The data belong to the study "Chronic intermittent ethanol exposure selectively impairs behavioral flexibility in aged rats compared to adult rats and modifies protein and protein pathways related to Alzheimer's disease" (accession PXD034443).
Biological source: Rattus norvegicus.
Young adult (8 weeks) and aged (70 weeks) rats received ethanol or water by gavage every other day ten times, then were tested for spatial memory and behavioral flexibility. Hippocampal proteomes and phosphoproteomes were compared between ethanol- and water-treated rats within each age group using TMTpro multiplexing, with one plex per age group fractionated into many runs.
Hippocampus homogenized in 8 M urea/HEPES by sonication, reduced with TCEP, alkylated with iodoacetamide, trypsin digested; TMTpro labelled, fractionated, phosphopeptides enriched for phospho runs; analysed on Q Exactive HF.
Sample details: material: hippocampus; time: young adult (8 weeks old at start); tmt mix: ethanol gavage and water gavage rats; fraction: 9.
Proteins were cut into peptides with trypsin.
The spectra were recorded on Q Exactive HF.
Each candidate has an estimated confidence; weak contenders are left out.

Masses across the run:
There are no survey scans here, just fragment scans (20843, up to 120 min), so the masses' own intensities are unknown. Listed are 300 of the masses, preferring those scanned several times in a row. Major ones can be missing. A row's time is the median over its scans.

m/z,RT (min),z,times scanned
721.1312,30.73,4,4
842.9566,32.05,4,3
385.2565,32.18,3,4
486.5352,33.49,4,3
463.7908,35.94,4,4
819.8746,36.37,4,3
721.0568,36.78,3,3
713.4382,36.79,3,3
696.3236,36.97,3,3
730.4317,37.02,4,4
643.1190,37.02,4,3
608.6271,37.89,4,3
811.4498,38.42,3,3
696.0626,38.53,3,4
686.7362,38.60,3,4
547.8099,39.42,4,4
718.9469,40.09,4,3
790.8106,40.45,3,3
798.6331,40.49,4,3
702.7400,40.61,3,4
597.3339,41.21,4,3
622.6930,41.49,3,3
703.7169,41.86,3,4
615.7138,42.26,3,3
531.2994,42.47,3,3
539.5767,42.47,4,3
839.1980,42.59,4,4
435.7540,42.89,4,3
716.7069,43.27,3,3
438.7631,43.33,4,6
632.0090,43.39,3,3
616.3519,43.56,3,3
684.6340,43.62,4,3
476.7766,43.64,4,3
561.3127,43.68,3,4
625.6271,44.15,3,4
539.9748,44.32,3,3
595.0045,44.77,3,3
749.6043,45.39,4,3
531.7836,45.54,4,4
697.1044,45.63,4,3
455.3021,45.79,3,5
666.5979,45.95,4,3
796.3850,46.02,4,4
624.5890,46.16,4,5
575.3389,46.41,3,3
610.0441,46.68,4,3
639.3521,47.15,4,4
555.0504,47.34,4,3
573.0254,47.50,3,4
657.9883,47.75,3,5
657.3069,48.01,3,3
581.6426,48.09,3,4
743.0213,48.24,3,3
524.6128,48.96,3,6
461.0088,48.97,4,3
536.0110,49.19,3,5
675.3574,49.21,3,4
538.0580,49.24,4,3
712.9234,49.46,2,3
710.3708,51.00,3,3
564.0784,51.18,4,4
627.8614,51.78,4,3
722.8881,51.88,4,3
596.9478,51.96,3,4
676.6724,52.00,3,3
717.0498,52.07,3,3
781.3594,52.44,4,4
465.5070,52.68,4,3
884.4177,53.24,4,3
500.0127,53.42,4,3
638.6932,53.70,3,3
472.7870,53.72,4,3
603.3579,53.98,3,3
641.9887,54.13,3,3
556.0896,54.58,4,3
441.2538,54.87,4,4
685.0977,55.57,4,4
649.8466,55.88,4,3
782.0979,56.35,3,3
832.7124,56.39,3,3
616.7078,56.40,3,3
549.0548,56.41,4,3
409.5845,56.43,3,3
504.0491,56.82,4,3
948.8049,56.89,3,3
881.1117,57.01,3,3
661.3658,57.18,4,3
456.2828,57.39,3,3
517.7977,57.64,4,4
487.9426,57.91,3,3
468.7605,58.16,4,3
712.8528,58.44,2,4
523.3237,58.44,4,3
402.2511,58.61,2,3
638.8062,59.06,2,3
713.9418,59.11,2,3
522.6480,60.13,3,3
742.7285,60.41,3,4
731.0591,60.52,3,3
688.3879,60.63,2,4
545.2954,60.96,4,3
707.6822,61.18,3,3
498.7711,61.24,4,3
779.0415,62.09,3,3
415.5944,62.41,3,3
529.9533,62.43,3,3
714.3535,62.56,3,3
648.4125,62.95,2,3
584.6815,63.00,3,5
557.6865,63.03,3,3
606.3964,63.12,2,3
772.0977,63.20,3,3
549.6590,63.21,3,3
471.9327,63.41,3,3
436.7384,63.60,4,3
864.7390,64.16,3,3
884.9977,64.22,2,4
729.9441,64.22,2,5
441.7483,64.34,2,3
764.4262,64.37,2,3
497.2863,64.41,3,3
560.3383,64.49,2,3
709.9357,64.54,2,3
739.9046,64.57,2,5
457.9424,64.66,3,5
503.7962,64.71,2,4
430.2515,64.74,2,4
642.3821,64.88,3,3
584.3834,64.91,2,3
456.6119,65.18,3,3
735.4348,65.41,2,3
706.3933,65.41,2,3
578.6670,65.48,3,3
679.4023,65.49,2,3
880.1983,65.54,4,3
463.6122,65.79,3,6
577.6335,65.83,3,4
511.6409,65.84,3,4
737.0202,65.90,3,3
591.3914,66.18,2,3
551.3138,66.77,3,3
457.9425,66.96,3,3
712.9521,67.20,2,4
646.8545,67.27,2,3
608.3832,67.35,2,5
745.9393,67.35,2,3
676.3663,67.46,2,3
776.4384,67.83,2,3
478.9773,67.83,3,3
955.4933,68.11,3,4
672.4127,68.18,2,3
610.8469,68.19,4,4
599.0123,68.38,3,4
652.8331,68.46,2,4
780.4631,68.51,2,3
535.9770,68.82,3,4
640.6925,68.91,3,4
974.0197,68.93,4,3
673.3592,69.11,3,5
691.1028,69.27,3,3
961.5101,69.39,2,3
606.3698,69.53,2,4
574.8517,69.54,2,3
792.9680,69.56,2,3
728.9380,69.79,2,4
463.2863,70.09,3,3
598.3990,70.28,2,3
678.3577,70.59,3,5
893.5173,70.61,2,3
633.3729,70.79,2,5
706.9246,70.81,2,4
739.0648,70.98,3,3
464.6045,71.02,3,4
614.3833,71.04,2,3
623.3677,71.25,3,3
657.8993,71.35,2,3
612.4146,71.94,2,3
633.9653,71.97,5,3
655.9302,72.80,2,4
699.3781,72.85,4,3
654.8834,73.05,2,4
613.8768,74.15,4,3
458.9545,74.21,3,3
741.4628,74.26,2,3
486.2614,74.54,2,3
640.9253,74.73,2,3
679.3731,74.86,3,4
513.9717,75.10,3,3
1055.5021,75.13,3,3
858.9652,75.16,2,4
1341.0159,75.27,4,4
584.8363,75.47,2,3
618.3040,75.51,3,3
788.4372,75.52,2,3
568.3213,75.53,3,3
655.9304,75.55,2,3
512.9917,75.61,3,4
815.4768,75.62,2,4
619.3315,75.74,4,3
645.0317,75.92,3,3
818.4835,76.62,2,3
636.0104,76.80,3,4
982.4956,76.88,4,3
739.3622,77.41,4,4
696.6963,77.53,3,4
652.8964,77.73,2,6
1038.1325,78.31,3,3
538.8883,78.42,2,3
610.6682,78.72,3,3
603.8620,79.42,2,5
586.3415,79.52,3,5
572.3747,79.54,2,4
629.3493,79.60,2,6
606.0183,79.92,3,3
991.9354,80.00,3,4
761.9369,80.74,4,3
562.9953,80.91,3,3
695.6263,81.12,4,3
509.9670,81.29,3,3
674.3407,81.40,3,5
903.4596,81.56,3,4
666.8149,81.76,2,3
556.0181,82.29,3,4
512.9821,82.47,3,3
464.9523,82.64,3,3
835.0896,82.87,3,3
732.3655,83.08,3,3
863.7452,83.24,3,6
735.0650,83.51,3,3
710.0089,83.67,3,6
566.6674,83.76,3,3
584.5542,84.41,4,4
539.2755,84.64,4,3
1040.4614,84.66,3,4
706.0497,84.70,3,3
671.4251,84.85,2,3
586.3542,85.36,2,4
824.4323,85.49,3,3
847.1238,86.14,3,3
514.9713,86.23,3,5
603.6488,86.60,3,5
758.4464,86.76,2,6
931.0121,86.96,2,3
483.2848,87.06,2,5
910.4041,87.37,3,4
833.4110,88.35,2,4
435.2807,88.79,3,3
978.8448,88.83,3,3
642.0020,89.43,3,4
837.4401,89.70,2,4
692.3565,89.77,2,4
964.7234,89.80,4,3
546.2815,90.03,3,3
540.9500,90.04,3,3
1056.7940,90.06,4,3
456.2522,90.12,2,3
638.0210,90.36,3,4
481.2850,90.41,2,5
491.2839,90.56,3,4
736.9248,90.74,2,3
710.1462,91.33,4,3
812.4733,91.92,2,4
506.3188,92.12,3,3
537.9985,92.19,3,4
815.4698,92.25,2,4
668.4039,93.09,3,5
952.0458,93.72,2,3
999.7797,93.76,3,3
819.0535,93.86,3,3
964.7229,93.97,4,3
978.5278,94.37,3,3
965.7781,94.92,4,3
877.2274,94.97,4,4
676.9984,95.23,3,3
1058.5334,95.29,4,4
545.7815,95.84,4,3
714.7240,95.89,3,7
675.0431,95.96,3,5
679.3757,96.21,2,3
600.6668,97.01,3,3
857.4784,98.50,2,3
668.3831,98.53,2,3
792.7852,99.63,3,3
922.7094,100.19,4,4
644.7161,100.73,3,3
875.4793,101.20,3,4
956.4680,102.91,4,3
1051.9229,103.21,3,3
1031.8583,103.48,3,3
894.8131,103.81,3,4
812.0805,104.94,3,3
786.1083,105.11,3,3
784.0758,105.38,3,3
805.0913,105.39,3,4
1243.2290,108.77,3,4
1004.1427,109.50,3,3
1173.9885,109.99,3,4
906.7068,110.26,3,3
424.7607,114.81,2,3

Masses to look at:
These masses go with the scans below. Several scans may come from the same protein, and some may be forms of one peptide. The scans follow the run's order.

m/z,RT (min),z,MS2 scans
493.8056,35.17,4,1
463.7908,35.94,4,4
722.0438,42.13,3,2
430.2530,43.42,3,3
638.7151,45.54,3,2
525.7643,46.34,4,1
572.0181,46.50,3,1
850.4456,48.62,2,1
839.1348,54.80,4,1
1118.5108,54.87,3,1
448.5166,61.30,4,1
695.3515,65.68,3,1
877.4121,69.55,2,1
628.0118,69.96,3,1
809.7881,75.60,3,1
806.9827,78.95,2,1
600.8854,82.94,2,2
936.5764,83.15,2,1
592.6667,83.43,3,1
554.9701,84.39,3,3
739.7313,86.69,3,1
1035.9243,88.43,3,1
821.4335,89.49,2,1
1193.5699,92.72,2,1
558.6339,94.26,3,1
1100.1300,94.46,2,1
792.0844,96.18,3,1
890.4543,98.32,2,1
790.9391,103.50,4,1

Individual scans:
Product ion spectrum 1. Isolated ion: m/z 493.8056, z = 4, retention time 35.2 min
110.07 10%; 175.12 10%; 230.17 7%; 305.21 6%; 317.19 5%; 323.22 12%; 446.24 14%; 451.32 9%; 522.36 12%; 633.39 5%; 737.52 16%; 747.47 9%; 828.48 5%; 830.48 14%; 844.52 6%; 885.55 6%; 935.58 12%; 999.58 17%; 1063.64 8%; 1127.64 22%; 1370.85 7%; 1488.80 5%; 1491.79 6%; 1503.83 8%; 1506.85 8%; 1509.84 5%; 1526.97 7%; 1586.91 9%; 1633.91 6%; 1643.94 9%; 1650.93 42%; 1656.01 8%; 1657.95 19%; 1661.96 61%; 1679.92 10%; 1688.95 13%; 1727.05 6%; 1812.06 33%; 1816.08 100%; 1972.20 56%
Fragment assignments: y1 175.12, y3 317.19, y4 446.24, b1 737.52, b5 1526.97, b6 1656.01, b7 1727.05, parent 1972.20, whole tag 305.21
Possible identities: {"[TMTpro]-K[TMTpro]K[TMTpro]LEDEAAR": "strong"}
Source protein: Intersectin 2 (Itsn2, A0A8I6A8K6)

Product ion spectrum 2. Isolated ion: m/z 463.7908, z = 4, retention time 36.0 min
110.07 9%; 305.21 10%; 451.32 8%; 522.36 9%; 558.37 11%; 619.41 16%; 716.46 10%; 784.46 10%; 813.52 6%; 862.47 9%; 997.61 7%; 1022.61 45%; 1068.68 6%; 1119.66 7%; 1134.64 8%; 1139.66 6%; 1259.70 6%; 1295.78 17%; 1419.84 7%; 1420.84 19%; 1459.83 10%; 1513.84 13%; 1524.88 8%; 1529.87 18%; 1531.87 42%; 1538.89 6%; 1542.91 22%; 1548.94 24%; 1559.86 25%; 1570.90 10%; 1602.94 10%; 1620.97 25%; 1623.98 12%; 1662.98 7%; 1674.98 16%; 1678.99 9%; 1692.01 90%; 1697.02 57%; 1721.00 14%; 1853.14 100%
Fragment assignments: no ion series assigned
Possible identities: not identified

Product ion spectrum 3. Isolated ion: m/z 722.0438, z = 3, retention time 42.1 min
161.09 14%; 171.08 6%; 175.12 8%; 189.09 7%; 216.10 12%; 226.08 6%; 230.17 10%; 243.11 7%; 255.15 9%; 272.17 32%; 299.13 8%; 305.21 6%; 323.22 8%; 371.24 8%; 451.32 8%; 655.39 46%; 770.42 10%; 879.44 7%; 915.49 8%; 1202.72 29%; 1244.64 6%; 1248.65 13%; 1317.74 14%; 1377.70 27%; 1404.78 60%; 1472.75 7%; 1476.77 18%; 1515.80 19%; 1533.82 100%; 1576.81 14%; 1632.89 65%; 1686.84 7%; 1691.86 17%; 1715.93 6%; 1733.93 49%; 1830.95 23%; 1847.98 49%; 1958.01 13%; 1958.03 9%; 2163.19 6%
Fragment assignments: y1 175.12, y2 272.17, y3 371.24, y6 655.39, y7 770.42, y8 1202.72, y9 1317.74, y10 1404.78, y11 1533.82, y12 1632.89, y13 1733.93, y14 1847.98, b2 189.09, y2-NH3 255.15, y11-H2O 1515.80, y13-H2O 1715.93, y14-NH3 1830.95, y14-H2O(2+) 915.49, y15-H2O 1958.03, b2-H2O 171.08, b3-H2O 299.13, a2 161.09, internal SQ 216.10, internal QN 243.11, whole tag 305.21
Possible identities: {"TSQNTVESDK[TMTpro]DGNLVPR": "very strong"}
Source protein: Isoform 6 of Kalirin (Kalrn, P97924-6) (or a close relative)

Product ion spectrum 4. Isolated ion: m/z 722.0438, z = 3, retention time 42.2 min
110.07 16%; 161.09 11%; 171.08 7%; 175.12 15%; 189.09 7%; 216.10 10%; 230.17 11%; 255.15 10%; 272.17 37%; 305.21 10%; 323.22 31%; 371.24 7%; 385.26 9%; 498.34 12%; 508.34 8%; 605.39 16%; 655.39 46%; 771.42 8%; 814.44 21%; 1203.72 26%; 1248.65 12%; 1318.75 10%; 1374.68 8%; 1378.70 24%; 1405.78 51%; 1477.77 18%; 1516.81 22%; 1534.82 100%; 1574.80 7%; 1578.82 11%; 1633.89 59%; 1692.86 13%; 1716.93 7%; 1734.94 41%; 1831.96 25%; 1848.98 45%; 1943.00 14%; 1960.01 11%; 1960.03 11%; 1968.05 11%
Same precursor as scan 3 and at about the same time. Shared peaks include that scan's b2, y1, y2, y3 and y6.
Fragment assignments: y1 175.12, y2 272.17, y3 371.24, y6 655.39, b2 189.09, y2-NH3 255.15, b2-H2O 171.08, a2 161.09, whole tag 305.21
Possible identities: {"TSQNTVESDK[TMTpro]DGNLVPR": "strong"}
Source protein: Isoform 6 of Kalirin (Kalrn, P97924-6) (or a close relative)

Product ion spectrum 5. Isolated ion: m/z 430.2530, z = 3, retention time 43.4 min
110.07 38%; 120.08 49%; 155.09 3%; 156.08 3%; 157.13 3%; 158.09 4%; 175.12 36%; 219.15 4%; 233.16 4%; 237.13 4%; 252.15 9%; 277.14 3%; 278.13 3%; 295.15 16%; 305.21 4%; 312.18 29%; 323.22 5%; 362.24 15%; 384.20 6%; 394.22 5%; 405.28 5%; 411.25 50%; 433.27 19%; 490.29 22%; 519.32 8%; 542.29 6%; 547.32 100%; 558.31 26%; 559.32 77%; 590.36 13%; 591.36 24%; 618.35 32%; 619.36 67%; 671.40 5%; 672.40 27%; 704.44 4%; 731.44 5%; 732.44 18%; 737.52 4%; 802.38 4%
Fragment assignments: y1 175.12, y2 312.18, y3 411.25, y4 558.31, y5 671.40, b1 362.24, b2 433.27, b3 490.29, b4 547.32, b5 618.35, b6 731.44, y1-NH3 158.09, y2-NH3 295.15, y3-NH3 394.22, a2 405.28, a4 519.32, a5 590.36, internal VH 237.13, internal FVH 384.20, Imm-H 110.07, Imm-F 120.08, whole tag 305.21
Possible identities: {"[TMTpro]-GAGGALFVHR": "very strong"}
Source protein: NADH dehydrogenase [ubiquinone] flavoprotein 2, mitochondrial (Ndufv2, P19234)

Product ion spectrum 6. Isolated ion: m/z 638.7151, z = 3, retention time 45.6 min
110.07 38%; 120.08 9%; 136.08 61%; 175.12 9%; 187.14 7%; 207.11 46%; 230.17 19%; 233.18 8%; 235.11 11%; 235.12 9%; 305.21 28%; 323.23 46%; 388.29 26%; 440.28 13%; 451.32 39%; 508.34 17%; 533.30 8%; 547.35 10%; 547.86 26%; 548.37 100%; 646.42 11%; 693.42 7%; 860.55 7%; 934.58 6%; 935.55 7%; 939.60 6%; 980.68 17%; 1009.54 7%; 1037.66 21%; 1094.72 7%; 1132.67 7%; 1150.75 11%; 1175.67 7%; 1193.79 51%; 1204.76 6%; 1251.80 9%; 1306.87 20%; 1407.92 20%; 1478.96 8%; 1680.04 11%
Fragment assignments: y1 451.32, y2 548.37, y3 980.68, y4 1094.72, y4(2+) 547.86, y5 1193.79, y6 1306.87, y7 1407.92, y8 1478.96, y11 1680.04, b2 235.11, a2 207.11, internal NK[TMTpro] 547.35, internal VNK[TMTpro] 646.42, Imm-Y 136.08, whole tag 305.21
Possible identities: {"AYGGSATIVNK[TMTpro]PK[TMTpro]": "very strong"}
Source protein: Transmembrane and coiled-coil domain family 3 (Tmcc3, A0ABK0LNJ4)

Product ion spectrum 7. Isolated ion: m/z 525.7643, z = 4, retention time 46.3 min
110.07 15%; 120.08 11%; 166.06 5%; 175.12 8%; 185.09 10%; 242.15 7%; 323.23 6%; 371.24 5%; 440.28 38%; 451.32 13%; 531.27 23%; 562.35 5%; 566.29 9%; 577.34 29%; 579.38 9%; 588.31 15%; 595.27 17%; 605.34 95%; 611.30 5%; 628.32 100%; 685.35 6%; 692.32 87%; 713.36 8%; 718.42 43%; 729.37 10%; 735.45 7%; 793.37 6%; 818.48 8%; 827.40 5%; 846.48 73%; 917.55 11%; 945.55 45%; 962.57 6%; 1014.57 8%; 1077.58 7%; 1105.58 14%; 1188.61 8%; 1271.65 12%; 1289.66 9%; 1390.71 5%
Fragment assignments: y1 175.12, y4 595.27, y5 692.32, y6 793.37, b2 605.34, b3 718.42, b4 846.48, b5 945.55, b6 1105.58, y3-CH4SO 371.24, y4-CH4SO 531.27, y5-CH4SO 628.32, y6-CH4SO 729.37, b7-H2O 1188.61, b8-H2O 1289.66, b9-H2O 1390.71, a1 440.28, a2 577.34, a4 818.48, a5 917.55, a6 1077.58, internal IQ 242.15, Imm-H 110.07
Possible identities: {"[TMTpro]-YHIQVC[Carbamidomethyl]TTTPC[Carbamidomethyl]M[Oxidation]LR": "very strong"}
Source protein: NADH dehydrogenase [ubiquinone] flavoprotein 2, mitochondrial (Ndufv2, P19234)

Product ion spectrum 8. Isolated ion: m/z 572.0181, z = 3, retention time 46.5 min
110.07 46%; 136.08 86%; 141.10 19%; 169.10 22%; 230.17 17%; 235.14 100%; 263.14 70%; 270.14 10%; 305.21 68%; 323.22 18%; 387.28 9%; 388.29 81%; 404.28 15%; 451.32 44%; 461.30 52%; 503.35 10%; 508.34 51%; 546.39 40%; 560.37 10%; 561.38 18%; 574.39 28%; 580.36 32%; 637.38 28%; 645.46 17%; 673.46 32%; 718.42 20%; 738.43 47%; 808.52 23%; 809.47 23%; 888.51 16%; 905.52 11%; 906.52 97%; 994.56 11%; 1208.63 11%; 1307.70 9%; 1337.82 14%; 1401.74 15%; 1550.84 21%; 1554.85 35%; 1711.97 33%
Fragment assignments: y1 451.32, y2 508.34, y3 637.38, y4 738.43, y5 809.47, y6 906.52, b2 263.14, b4 808.52, y6-H2O 888.51, a2 235.14, internal PA-CO 141.10, internal PA 169.10, internal PAT 270.14, internal LK[TMTpro] 546.39, internal VLK[TMTpro] 645.46, Imm-Y 136.08, whole tag 305.21
Possible identities: {"YVLK[TMTpro]PATEGK[TMTpro]": "very strong"}
Source protein: ATPase family AAA domain-containing protein 3A (Atad3a, Q3KRE0)

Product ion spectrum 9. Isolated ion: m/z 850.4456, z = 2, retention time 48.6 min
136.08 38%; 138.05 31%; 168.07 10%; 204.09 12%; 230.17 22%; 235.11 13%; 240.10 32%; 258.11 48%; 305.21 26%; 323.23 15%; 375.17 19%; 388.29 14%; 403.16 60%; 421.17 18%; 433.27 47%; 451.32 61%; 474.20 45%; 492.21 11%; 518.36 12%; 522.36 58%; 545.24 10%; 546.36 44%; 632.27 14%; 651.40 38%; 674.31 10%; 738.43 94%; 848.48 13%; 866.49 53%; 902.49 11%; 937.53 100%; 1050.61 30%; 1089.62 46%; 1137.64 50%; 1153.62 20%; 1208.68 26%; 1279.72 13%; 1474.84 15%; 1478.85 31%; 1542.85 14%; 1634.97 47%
Fragment assignments: y1 451.32, y2 522.36, y3 651.40, y4 738.43, y5 866.49, y6 937.53, y7 1050.61, y8 1137.64, y9 1208.68, y10 1279.72, b2 258.11, b3 421.17, b4 492.21, y5-H2O 848.48, b2-H2O 240.10, b3-H2O 403.16, b4-H2O 474.20, b5-H2O 545.24, b6-H2O 632.27, internal YA 235.11, Imm-Y 136.08, whole tag 305.21
Possible identities: {"EQYAASLAQSEAK[TMTpro]": "very strong"}
Source protein: Microtubule-actin cross-linking factor 1 (Macf1, D3ZHV2)

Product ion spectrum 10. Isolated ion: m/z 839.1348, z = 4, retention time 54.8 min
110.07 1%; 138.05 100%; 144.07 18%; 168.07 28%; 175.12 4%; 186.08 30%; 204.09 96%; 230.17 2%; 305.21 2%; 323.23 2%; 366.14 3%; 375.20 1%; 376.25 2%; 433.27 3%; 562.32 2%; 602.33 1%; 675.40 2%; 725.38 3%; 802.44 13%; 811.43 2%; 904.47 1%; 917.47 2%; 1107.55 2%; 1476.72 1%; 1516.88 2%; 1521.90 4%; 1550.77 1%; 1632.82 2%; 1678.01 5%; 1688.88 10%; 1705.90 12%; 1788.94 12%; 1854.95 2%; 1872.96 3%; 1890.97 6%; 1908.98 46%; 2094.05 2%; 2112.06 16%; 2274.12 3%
Fragment assignments: y1 175.12, y3 375.20, y5 602.33, y7 802.44, y8 917.47, b1 433.27, b2 562.32, b3 675.40, b5 904.47, oxonium HexNAc fragment 138.05, oxonium HexNAc fragment 144.07, oxonium HexNAc-2H2O 168.07, oxonium HexNAc-H2O 186.08, oxonium HexNAc 204.09, oxonium HexHexNAc 366.14, Y0 1705.90, Y1 1908.98, Y2 2112.06, Y3 2274.12, whole tag 305.21
Possible identities: {"[TMTpro]-QELNDSLQVAER, glycosylated (about 1648 Da of glycan, composition uncertain)": "strong"}
Source protein: Clusterin (Clu, P05371)

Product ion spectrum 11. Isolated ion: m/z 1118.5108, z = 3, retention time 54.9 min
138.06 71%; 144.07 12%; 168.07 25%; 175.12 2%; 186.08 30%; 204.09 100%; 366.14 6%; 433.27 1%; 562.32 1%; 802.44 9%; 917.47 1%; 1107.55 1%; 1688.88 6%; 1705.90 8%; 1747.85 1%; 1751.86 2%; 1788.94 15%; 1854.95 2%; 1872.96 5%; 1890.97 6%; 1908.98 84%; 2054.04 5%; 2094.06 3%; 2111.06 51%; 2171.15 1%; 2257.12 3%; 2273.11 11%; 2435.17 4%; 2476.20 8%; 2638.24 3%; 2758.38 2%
Fragment assignments: y1 175.12, y7 802.44, y8 917.47, b1 433.27, b2 562.32, oxonium HexNAc fragment 138.06, oxonium HexNAc fragment 144.07, oxonium HexNAc-2H2O 168.07, oxonium HexNAc-H2O 186.08, oxonium HexNAc 204.09, oxonium HexHexNAc 366.14, Y0 1705.90, Y1 1908.98
Possible identities: {"[TMTpro]-QELN[Glycan:HexNAc5Hex3Fuc1]DSLQVAER": "strong"}
Source protein: Clusterin (Clu, P05371)

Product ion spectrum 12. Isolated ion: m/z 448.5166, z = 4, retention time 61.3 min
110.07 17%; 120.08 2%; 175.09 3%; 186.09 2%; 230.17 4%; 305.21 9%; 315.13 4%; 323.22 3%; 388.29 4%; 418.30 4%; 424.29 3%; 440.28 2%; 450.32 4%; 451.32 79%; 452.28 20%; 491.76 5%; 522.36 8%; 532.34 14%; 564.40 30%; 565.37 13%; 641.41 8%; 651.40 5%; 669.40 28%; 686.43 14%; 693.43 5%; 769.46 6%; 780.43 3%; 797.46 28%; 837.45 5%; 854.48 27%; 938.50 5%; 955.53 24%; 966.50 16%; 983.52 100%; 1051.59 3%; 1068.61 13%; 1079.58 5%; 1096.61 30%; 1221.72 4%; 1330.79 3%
Fragment assignments: y1 451.32, y2 564.40, b1 418.30, b2 532.34, b3 669.40, b4 797.46, b5 854.48, b6 983.52, b7 1096.61, b4-NH3 780.43, b5-NH3 837.45, b6-NH3 966.50, b7-NH3 1079.58, a3 641.41, a4 769.46, a6 955.53, a7 1068.61, internal QG 186.09, internal QGE 315.13, Imm-H 110.07, whole tag 305.21
Possible identities: {"[TMTpro]-LNHQGELMLK[TMTpro]": "very strong"}
Source protein: Microtubule-actin cross-linking factor 1 (Macf1, D3ZHV2)

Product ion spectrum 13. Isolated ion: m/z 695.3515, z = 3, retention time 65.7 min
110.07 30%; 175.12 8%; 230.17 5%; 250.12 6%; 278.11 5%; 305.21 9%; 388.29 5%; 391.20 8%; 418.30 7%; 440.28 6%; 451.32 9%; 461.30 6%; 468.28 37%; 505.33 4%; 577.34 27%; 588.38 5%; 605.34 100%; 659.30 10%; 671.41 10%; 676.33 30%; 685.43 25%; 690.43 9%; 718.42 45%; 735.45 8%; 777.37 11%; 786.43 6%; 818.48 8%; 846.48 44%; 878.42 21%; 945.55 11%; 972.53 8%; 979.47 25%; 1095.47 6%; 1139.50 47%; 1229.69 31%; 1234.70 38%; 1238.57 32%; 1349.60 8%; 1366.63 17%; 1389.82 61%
Compared with scan 7, the neutral mass is about 16.00 Da lighter. Shared peaks include that scan's b2, b3, b4, b5 and y1. Moved by the same mass: scan 7's y5 to 676.33, y6 to 777.37.
Fragment assignments: y1 175.12, y5 676.33, y6 777.37, y7 878.42, y8 979.47, y9 1139.50, y10 1238.57, y11 1366.63, b1 468.28, b2 605.34, b3 718.42, b4 846.48, b5 945.55, y5-NH3 659.30, y11-NH3 1349.60, a1 440.28, a2 577.34, a3 690.43, a4 818.48, Imm-H 110.07, whole tag 305.21
Possible identities: {"[TMTpro]-YHIQVC[Carbamidomethyl]TTTPC[Carbamidomethyl]MLR": "very strong"}
Source protein: NADH dehydrogenase [ubiquinone] flavoprotein 2, mitochondrial (Ndufv2, P19234)

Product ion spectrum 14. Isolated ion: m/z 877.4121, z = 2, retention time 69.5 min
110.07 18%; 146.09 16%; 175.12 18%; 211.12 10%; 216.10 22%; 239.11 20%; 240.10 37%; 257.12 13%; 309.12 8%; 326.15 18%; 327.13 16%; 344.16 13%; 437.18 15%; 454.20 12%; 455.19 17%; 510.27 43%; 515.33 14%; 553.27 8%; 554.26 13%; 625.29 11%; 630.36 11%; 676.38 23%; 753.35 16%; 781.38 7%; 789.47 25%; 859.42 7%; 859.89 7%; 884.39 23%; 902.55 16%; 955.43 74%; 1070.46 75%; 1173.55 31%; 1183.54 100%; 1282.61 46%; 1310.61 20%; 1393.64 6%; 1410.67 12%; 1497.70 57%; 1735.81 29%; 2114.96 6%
Fragment assignments: y1 175.12, y4 510.27, y5 625.29, y6 753.35, y7 884.39, y8 955.43, y9 1070.46, y10 1183.54, y11 1282.61, y12 1410.67, y13 1497.70, b2 257.12, b3 344.16, y12-NH3 1393.64, b2-H2O 239.11, b2-NH3 240.10, b3-H2O 326.15, b3-NH3 327.13, b4-H2O 454.20, b4-NH3 455.19, b5-H2O 553.27, b5-NH3 554.26, b7-H2O 781.38, internal QS 216.10
Possible identities: {"QQSQVLDAMQDSFTR": "very strong"}
Source protein: Clusterin (Clu, P05371)

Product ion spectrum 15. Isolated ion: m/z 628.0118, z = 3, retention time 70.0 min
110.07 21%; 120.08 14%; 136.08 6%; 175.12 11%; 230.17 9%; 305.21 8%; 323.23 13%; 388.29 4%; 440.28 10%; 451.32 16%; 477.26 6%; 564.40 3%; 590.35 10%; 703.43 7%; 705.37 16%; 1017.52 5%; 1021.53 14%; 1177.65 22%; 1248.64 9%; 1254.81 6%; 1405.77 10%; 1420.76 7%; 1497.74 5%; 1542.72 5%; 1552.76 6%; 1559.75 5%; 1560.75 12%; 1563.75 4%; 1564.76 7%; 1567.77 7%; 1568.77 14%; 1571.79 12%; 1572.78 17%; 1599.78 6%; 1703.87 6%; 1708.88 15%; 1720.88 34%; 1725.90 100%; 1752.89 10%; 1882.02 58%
Fragment assignments: y1 175.12, y12 1405.77, b2 477.26, b3 590.35, b4 703.43, parent 1882.02, Imm-Y 136.08, whole tag 305.21
Possible identities: {"[TMTpro]-GDLLEYINAVSDLR": "very weak"}
Source protein: non-specific serine/threonine protein kinase (Tssk5, A6HS96), if the peptide is right

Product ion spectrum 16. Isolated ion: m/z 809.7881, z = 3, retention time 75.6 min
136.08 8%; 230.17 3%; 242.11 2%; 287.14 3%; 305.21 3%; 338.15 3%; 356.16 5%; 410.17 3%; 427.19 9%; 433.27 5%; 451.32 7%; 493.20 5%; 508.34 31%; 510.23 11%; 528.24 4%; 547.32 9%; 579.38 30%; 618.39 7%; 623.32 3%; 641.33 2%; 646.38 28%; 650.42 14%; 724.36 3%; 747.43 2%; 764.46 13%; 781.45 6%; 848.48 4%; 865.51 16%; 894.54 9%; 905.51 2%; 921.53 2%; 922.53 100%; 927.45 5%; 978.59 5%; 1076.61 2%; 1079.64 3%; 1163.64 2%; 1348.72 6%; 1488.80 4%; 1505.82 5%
Fragment assignments: y1 451.32, y2 508.34, y3 579.38, y4 650.42, y5 764.46, y6 865.51, y7 978.59, y8 1079.64, y13 1505.82, b1 433.27, b2 547.32, b3 646.38, b5 922.53, b7 1076.61, b8 1163.64, b10 1348.72, y5-NH3 747.43, y6-NH3 848.48, y13-NH3 1488.80, b5-NH3 905.51, a3 618.39, a5 894.54, internal PGS 242.11, internal NAT 287.14, internal PGSN 356.16, internal PGSNA 427.19, internal PGSNAT 528.24, Imm-Y 136.08, whole tag 305.21
Possible identities: {"[TMTpro]-QNVYIPGSNATLTNAAGK[TMTpro]": "very strong"}
Source protein: Protocadherin gamma-C5 (Pcdhgc5, C6JUM5)

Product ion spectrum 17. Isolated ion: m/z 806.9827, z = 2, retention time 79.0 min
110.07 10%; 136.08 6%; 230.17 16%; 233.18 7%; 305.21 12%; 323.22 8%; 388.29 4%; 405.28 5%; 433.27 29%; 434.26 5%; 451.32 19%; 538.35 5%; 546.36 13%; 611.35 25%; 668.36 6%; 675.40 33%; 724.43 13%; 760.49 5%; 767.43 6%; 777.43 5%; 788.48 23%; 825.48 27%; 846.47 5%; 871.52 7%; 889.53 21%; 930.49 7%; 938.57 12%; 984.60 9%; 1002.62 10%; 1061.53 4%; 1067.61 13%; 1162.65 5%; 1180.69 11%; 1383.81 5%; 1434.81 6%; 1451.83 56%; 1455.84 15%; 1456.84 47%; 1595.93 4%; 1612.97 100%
Fragment assignments: y1 451.32, y2 611.35, y3 724.43, y4 825.48, y5 938.57, y6 1067.61, y7 1180.69, b1 433.27, b2 546.36, b3 675.40, b4 788.48, b5 889.53, b6 1002.62, b7 1162.65, b5-H2O 871.52, b6-H2O 984.60, a1 405.28, a4 760.49, parent 1612.97, whole tag 305.21
Possible identities: {"[TMTpro]-QIEITIC[Carbamidomethyl]K[TMTpro]": "very strong"}
Source protein: Microtubule-actin cross-linking factor 1 (Macf1, D3ZHV2)
Apparently also in the isolation window: [TMTpro]-EFSVYMTK[TMTpro] (2+, m/z 806.95): b3 668.36, b4 767.43, y4 846.47, b5 930.49, b6 1061.53

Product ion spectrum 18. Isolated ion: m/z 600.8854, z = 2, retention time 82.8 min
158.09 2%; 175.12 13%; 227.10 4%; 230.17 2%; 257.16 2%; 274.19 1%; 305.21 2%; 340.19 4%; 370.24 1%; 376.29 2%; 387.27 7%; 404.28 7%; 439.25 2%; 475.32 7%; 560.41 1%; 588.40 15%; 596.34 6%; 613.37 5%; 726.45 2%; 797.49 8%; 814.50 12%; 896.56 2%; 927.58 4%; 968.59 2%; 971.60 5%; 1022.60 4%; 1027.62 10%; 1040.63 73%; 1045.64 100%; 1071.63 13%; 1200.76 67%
Fragment assignments: y1 175.12, y2 274.19, y3 387.27, y5 613.37, y6 726.45, y7 797.49, b1 404.28, b2 475.32, b3 588.40, b5 814.50, b6 927.58, y1-NH3 158.09, y2-NH3 257.16, y3-NH3 370.24, y5-NH3 596.34, a1 376.29, a3 560.41, parent 1200.76, internal LPE 340.19, internal PELV 439.25, whole tag 305.21
Possible identities: {"[TMTpro]-VALPELVR": "very strong"}
Source protein: Ubiquitin carboxyl-terminal hydrolase (Usp5, A6ILL7)

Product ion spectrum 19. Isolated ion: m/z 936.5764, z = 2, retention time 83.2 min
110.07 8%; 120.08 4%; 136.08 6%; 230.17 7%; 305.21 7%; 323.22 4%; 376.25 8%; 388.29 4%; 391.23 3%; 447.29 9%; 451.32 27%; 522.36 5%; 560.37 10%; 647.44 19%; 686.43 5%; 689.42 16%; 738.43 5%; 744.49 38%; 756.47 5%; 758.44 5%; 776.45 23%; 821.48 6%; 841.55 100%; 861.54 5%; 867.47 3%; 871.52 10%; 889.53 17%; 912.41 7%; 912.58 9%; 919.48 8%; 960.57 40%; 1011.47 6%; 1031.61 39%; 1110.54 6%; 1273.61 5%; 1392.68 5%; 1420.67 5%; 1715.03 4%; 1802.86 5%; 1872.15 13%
Fragment assignments: y1 451.32, y3 647.44, y4 744.49, y5 841.55, y6 912.58, b1 376.25, b2 447.29, b3 560.37, b4 689.42, b5 776.45, b6 889.53, b7 960.57, b8 1031.61, b5-H2O 758.44, b6-H2O 871.52, a6 861.54, parent 1872.15, internal PPPV 391.23, whole tag 305.21
Possible identities: {"[TMTpro]-AALESIAAPPPVK[TMTpro]": "very strong"}
Source protein: Xaa-Arg dipeptidase (Pm20d2, D4AAB5)

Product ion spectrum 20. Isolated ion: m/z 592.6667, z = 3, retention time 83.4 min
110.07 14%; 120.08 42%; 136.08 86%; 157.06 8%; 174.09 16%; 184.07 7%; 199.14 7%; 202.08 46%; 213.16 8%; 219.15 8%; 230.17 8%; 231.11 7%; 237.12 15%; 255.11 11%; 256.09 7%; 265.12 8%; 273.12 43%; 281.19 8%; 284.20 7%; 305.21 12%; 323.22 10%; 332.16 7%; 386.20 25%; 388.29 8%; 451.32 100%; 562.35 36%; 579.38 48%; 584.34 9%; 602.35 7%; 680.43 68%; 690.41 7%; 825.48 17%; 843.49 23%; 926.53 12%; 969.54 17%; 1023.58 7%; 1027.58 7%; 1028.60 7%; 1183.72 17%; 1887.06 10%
Fragment assignments: y1 451.32, y2 579.38, y3 680.43, y4 843.49, b2 202.08, b3 273.12, b4 386.20, b6 584.34, y2-NH3 562.35, y4-H2O 825.48, y5-H2O 926.53, y6-H2O 1027.58, b2-H2O 184.07, b3-H2O 255.11, b3-NH3 256.09, a2 174.09, internal VV 199.14, internal LV 213.16, internal TY-CO 237.12, internal TY 265.12, internal ALV 284.20, Imm-F 120.08, Imm-Y 136.08, whole tag 305.21
Possible identities: {"NSALVVFTTYTQK[TMTpro]": "very strong"}
Source protein: Sad1 and UNC84 domain containing 1 (Get4, A0A8I6A965)

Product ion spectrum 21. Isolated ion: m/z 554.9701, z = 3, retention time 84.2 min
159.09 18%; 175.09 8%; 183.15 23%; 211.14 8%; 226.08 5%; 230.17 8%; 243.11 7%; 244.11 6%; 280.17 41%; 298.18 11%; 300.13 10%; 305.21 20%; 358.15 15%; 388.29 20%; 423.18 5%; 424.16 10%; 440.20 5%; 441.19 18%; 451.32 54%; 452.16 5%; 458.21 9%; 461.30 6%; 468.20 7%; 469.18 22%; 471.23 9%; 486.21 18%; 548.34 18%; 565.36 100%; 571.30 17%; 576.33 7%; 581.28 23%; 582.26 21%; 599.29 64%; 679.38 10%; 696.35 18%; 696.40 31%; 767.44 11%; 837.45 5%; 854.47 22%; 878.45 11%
Fragment assignments: y1 451.32, y2 565.36, y3 696.40, y4 767.44, y5 854.47, b2 243.11, b3 300.13, b4 486.21, b5 599.29, b6 696.35, y2-NH3 548.34, y3-NH3 679.38, y5-NH3 837.45, b2-NH3 226.08, b4-H2O 468.20, b4-NH3 469.18, b5-H2O 581.28, b5-NH3 582.26, b8-H2O 878.45, a4 458.21, a5 571.30, internal LP-CO 183.15, internal LP 211.14, internal GW 244.11, internal PIS-H2O 280.17, internal PIS 298.18, internal NGW 358.15, internal NGWL 471.23, Imm-W 159.09, whole tag 305.21
Possible identities: {"QNGWLPISAMNK[TMTpro]": "very strong"}
Source protein: NADH dehydrogenase [ubiquinone] flavoprotein 2, mitochondrial (Ndufv2, P19234)

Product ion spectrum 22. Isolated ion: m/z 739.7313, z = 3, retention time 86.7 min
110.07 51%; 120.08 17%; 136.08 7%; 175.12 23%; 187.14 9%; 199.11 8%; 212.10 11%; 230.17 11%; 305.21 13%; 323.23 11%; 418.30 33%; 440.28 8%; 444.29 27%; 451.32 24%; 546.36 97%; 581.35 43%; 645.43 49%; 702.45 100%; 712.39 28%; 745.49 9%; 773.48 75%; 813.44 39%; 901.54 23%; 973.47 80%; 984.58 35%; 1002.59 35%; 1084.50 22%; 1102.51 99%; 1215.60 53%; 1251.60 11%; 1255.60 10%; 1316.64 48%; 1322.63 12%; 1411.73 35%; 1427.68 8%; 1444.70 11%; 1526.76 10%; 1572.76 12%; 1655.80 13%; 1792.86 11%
Fragment assignments: y1 175.12, y4 444.29, y5 581.35, y6 712.39, y7 813.44, y8 973.47, y9 1102.51, y10 1215.60, y11 1316.64, y12 1444.70, y14 1572.76, b1 418.30, b2 546.36, b3 645.43, b4 702.45, b5 773.48, b6 901.54, b7 1002.59, y9-H2O 1084.50, y12-NH3 1427.68, b7-H2O 984.58, a5 745.49, Imm-H 110.07, whole tag 305.21
Possible identities: {"[TMTpro]-LQVGAQTLEC[Carbamidomethyl]TMHGVLR": "very strong"}
Source protein: NFX1-type zinc finger-containing protein 1 (Znfx1, Q7TP99)

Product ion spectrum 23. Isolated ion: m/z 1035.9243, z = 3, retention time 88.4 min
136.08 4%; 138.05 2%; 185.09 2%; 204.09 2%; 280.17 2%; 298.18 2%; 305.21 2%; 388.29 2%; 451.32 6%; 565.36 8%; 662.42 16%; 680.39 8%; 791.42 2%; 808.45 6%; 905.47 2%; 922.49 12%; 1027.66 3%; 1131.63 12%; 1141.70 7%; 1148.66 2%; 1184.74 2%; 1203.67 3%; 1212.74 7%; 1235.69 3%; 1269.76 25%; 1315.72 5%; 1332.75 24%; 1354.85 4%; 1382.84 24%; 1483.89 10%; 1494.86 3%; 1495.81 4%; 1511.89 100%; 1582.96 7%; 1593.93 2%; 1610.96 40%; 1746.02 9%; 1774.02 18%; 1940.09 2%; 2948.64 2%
Fragment assignments: y1 451.32, y2 565.36, y3 680.39, y4 808.45, y5 922.49, y7 1148.66, y8 1235.69, y9 1332.75, y10 1495.81, b7 1027.66, b8 1141.70, b9 1212.74, b10 1269.76, b11 1382.84, b12 1511.89, b13 1610.96, b14 1774.02, y4-NH3 791.42, y5-NH3 905.47, y7-NH3 1131.63, y9-NH3 1315.72, b12-NH3 1494.86, b13-NH3 1593.93, b16-H2O 1940.09, a9 1184.74, a11 1354.85, a12 1483.89, a13 1582.96, a14 1746.02, internal PS 185.09, internal PSI-H2O 280.17, internal PSI 298.18, Imm-Y 136.08, whole tag 305.21
Possible identities: {"[TMTpro]-ARPVVTVNAGLEVYPSILNQDNK[TMTpro]": "very strong"}
Source protein: Integrin subunit alpha V (Itgav, F1LZX9)

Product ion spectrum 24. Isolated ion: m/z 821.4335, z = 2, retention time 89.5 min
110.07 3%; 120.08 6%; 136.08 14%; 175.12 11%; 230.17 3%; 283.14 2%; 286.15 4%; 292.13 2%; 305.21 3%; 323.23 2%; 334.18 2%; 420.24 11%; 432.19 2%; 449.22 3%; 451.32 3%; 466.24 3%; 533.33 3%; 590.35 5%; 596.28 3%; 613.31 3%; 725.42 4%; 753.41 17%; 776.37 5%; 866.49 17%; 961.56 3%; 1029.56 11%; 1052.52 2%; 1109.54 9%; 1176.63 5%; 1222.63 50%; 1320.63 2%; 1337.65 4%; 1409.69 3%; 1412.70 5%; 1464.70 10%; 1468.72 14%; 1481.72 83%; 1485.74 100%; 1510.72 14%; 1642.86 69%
Fragment assignments: y1 175.12, y3 466.24, y4 613.31, y5 776.37, y7 1052.52, y8 1109.54, y9 1222.63, b1 420.24, b2 533.33, b3 590.35, b4 753.41, b5 866.49, b6 1029.56, b7 1176.63, y2-NH3 286.15, y3-NH3 449.22, y4-NH3 596.28, a4 725.42, internal LGY 334.18, Imm-F 120.08, Imm-Y 136.08, whole tag 305.21
Possible identities: {"[TMTpro]-DLGYIYFYQR": "very strong"}
Source protein: Ubiquitin carboxyl-terminal hydrolase (Usp5, A6ILL7)

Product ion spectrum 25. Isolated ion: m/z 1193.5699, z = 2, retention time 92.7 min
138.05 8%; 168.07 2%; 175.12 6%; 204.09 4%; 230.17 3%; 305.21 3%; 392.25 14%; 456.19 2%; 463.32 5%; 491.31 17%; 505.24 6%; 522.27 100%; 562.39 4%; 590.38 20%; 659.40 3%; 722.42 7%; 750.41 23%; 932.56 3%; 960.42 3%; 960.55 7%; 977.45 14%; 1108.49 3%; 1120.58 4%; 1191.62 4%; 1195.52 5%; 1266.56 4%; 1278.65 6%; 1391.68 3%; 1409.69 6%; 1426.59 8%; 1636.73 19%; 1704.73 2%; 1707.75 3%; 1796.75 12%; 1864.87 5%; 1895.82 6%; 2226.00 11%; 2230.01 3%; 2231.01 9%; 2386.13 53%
Fragment assignments: y1 175.12, y4 522.27, y8 977.45, y9 1108.49, y10 1195.52, y11 1266.56, y12 1426.59, y14 1636.73, y15 1796.75, y16 1895.82, b1 392.25, b2 491.31, b3 590.38, b4 750.41, b6 960.55, b7 1120.58, b8 1191.62, b9 1278.65, b10 1409.69, b14 1864.87, y4-NH3 505.24, y8-NH3 960.42, b10-H2O 1391.68, a2 463.32, a3 562.39, a4 722.42, a6 932.56, parent 2386.13, internal PWGD 456.19, whole tag 305.21
Possible identities: {"[TMTpro]-SVVC[Carbamidomethyl]PIC[Carbamidomethyl]ASMPWGDPSYR": "very strong"}
Source protein: E3 ubiquitin-protein ligase RNF114 (Rnf114, Q6J2U6)

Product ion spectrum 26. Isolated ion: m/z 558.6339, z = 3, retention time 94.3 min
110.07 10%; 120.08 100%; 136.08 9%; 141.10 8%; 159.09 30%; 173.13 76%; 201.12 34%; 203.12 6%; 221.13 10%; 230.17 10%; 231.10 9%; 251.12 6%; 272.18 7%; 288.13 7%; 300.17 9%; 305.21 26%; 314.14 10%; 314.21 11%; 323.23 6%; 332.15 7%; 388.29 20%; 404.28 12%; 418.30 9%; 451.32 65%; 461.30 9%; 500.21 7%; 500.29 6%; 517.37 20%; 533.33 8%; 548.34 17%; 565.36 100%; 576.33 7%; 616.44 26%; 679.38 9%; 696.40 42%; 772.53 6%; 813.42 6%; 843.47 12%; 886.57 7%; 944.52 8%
Fragment assignments: y1 451.32, y2 565.36, y3 696.40, y4 843.47, y5 944.52, b2 201.12, b3 314.21, b4 500.29, y2-NH3 548.34, y3-NH3 679.38, b7-H2O 813.42, a2 173.13, internal TE 231.10, internal LW-CO 272.18, internal WT 288.13, internal LW 300.17, internal TET-H2O 314.14, internal TET 332.15, Imm-F 120.08, Imm-W 159.09, whole tag 305.21
Possible identities: {"SLLWTETFMNK[TMTpro]": "very strong"}
Source protein: Integrin subunit alpha V (Itgav, F1LZX9)

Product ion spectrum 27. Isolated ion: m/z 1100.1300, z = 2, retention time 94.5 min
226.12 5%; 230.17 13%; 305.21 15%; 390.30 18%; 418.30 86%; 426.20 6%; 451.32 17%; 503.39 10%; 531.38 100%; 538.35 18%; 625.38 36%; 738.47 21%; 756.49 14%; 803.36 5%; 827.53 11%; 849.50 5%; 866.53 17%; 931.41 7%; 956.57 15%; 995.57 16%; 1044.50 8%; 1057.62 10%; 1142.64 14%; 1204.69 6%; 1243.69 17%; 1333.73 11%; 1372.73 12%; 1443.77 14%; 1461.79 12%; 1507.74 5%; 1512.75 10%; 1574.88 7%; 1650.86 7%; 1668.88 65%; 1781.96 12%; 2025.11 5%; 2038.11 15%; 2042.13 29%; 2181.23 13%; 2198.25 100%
Fragment assignments: y1 451.32, y2 538.35, y3 625.38, y4 738.47, y5 866.53, y6 995.57, y7 1142.64, y8 1243.69, y9 1372.73, y10 1443.77, y12 1668.88, y13 1781.96, b1 418.30, b2 531.38, b4 756.49, b5 827.53, b6 956.57, b7 1057.62, b8 1204.69, b9 1333.73, b10 1461.79, b11 1574.88, y5-NH3 849.50, y12-H2O 1650.86, a1 390.30, a2 503.39, internal PQ 226.12, internal PQAE 426.20, whole tag 305.21
Possible identities: {"[TMTpro]-LLPQAETFEQLSSK[TMTpro]": "very strong"}
Source protein: Microtubule-actin cross-linking factor 1 (Macf1, D3ZHV2)

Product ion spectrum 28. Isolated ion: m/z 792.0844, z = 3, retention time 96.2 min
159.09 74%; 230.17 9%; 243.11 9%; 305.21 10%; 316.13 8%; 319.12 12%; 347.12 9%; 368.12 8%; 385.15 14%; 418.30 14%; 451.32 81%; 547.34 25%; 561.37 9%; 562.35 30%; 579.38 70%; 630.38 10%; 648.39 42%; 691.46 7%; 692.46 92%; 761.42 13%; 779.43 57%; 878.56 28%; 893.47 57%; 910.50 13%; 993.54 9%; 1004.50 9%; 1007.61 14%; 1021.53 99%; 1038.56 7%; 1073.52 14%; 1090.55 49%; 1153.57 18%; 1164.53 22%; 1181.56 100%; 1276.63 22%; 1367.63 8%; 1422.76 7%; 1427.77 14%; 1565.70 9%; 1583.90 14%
Fragment assignments: y1 451.32, y2 579.38, y3 692.46, y5 878.56, y6 1007.61, b1 418.30, b2 547.34, b3 648.39, b4 779.43, b5 893.47, b6 1021.53, b7 1181.56, b8 1367.63, y2-H2O 561.37, y2-NH3 562.35, b3-H2O 630.38, b4-H2O 761.42, b6-NH3 1004.50, b7-NH3 1164.53, b10-H2O 1565.70, a6 993.54, a7 1153.57, internal NQ 243.11, internal WE 316.13, internal C[Carbamidomethyl]W-CO 319.12, internal C[Carbamidomethyl]W 347.12, Imm-W 159.09, whole tag 305.21
Possible identities: {"[TMTpro]-LETMNQC[Carbamidomethyl]WESVLQK[TMTpro]": "very strong"}
Source protein: Microtubule-actin cross-linking factor 1 (Macf1, D3ZHV2)

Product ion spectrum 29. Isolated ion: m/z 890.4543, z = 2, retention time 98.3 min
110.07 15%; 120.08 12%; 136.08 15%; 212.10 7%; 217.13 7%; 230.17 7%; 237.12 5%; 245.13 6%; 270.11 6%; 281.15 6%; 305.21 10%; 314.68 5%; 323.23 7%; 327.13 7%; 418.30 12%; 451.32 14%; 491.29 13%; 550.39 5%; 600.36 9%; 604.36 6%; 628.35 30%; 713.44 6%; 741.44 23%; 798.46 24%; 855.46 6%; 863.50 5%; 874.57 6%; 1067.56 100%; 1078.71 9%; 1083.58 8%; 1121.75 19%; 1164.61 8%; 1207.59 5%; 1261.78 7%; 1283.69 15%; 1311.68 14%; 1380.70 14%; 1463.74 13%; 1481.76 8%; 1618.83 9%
Fragment assignments: y2 281.15, b1 491.29, b2 628.35, b3 741.44, b4 798.46, b7 1067.56, b8 1164.61, b9 1311.68, b10-H2O 1380.70, b11-H2O 1481.76, a2 600.36, a3 713.44, a9 1283.69, internal GPG 212.10, internal PF-CO 217.13, internal PF 245.13, internal PGD 270.11, internal GPGD 327.13, Imm-H 110.07, Imm-F 120.08, Imm-Y 136.08, whole tag 305.21
Possible identities: {"[TMTpro]-WHLGPGDPFSTYV": "very strong"}
Source protein: Isoform 6 of Kalirin (Kalrn, P97924-6) (or a close relative)

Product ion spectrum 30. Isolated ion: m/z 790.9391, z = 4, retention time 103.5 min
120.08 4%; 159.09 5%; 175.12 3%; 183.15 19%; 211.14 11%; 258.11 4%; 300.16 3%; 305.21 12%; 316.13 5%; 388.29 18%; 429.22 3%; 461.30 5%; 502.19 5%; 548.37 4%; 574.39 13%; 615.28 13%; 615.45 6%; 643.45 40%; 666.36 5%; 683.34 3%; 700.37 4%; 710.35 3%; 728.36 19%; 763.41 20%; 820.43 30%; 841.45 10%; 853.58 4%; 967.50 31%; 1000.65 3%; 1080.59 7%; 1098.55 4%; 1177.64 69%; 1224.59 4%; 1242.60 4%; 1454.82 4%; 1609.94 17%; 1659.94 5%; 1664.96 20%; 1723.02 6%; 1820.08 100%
Fragment assignments: y1 175.12, y6 666.36, y7 763.41, y8 820.43, y9 967.50, y10 1080.59, y11 1177.64, y12 1609.94, y13 1723.02, y14 1820.08, b3 300.16, b5 615.28, b6 728.36, b7 841.45, b9 1098.55, b11 1242.60, b6-H2O 710.35, b11-H2O 1224.59, a6 700.37, internal PL-CO 183.15, internal PL 211.14, internal QE 258.11, internal EW 316.13, internal WEL 429.22, internal GEWE 502.19, internal PLK[TMTpro] 643.45, internal PLK[TMTpro]PL 853.58, internal PLK[TMTpro]PLF 1000.65, Imm-F 120.08, Imm-W 159.09, whole tag 305.21
Possible identities: {"IGEWELIQESGVPLK[TMTpro]PLFGPGYTGIR": "very strong"}
Source protein: Ubiquitin carboxyl-terminal hydrolase (Usp5, A6ILL7)

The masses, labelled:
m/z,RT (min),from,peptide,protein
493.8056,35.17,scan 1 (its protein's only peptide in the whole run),[TMTpro]-K[TMTpro]K[TMTpro]LEDEAAR,Itsn2 (rests on one peptide)
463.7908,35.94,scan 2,not assigned,-
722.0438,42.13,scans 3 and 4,TSQNTVESDK[TMTpro]DGNLVPR,Kalrn (or a close relative)
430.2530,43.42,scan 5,[TMTpro]-GAGGALFVHR,Ndufv2
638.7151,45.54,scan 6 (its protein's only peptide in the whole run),AYGGSATIVNK[TMTpro]PK[TMTpro],Tmcc3 (rests on one peptide)
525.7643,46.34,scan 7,[TMTpro]-YHIQVC[Carbamidomethyl]TTTPC[Carbamidomethyl]M[Oxidation]LR,Ndufv2
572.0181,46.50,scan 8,YVLK[TMTpro]PATEGK[TMTpro],Atad3a
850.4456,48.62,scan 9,EQYAASLAQSEAK[TMTpro],Macf1
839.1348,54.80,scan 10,"[TMTpro]-QELNDSLQVAER, glycosylated (about 1648 Da of glycan, composition uncertain)",Clu
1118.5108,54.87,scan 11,[TMTpro]-QELN[Glycan:HexNAc5Hex3Fuc1]DSLQVAER,Clu
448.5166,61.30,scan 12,[TMTpro]-LNHQGELMLK[TMTpro],Macf1
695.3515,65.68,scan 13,[TMTpro]-YHIQVC[Carbamidomethyl]TTTPC[Carbamidomethyl]MLR,Ndufv2
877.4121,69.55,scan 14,QQSQVLDAMQDSFTR,Clu
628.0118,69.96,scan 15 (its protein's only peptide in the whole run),[TMTpro]-GDLLEYINAVSDLR (only a guess),"Tssk5, if the peptide is right (rests on one peptide)"
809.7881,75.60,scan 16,[TMTpro]-QNVYIPGSNATLTNAAGK[TMTpro],Pcdhgc5
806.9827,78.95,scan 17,[TMTpro]-QIEITIC[Carbamidomethyl]K[TMTpro],Macf1
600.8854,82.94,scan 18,[TMTpro]-VALPELVR,Usp5
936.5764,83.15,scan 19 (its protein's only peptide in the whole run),[TMTpro]-AALESIAAPPPVK[TMTpro],Pm20d2 (rests on one peptide)
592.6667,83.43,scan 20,NSALVVFTTYTQK[TMTpro],Get4
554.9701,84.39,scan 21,QNGWLPISAMNK[TMTpro],Ndufv2
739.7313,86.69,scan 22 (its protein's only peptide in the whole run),[TMTpro]-LQVGAQTLEC[Carbamidomethyl]TMHGVLR,Znfx1 (rests on one peptide)
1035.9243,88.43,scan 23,[TMTpro]-ARPVVTVNAGLEVYPSILNQDNK[TMTpro],Itgav
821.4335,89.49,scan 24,[TMTpro]-DLGYIYFYQR,Usp5
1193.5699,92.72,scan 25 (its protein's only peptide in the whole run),[TMTpro]-SVVC[Carbamidomethyl]PIC[Carbamidomethyl]ASMPWGDPSYR,Rnf114 (rests on one peptide)
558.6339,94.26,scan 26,SLLWTETFMNK[TMTpro],Itgav
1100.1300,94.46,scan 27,[TMTpro]-LLPQAETFEQLSSK[TMTpro],Macf1
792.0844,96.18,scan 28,[TMTpro]-LETMNQC[Carbamidomethyl]WESVLQK[TMTpro],Macf1
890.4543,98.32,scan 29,[TMTpro]-WHLGPGDPFSTYV,Kalrn (or a close relative)
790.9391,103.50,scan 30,IGEWELIQESGVPLK[TMTpro]PLFGPGYTGIR,Usp5

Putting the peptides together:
- Scans 3, 4 and 29: 2 peptides of Isoform 6 of Kalirin (Kalrn, P97924-6). These scans cover residues 1625-1654 of its 1654 residues. Each could also come from a close relative.
- Scans 5, 7, 13 and 21: 3 peptides of NADH dehydrogenase [ubiquinone] flavoprotein 2, mitochondrial (Ndufv2, P19234). These scans cover residues 32-41, 88-99 and 129-142 of its 248 residues.
- Scans 9, 12, 17, 27 and 28: 5 peptides of Microtubule-actin cross-linking factor 1 (Macf1, D3ZHV2). These scans cover residues 881-888, 1794-1806, 2152-2165, 4215-4224 and 4348-4361 of its 5430 residues.
- Scans 10, 11 and 14: 2 peptides of Clusterin (Clu, P05371). These scans cover residues 167-181 and 324-335 of its 447 residues.
- Scans 18, 24 and 30: 3 peptides of Ubiquitin carboxyl-terminal hydrolase (Usp5, A6ILL7). These scans cover residues 304-329, 517-524 and 846-855 of its 858 residues.
- Scans 23 and 26: 2 peptides of Integrin subunit alpha V (Itgav, F1LZX9). These scans cover residues 467-489 and 926-936 of its 1043 residues.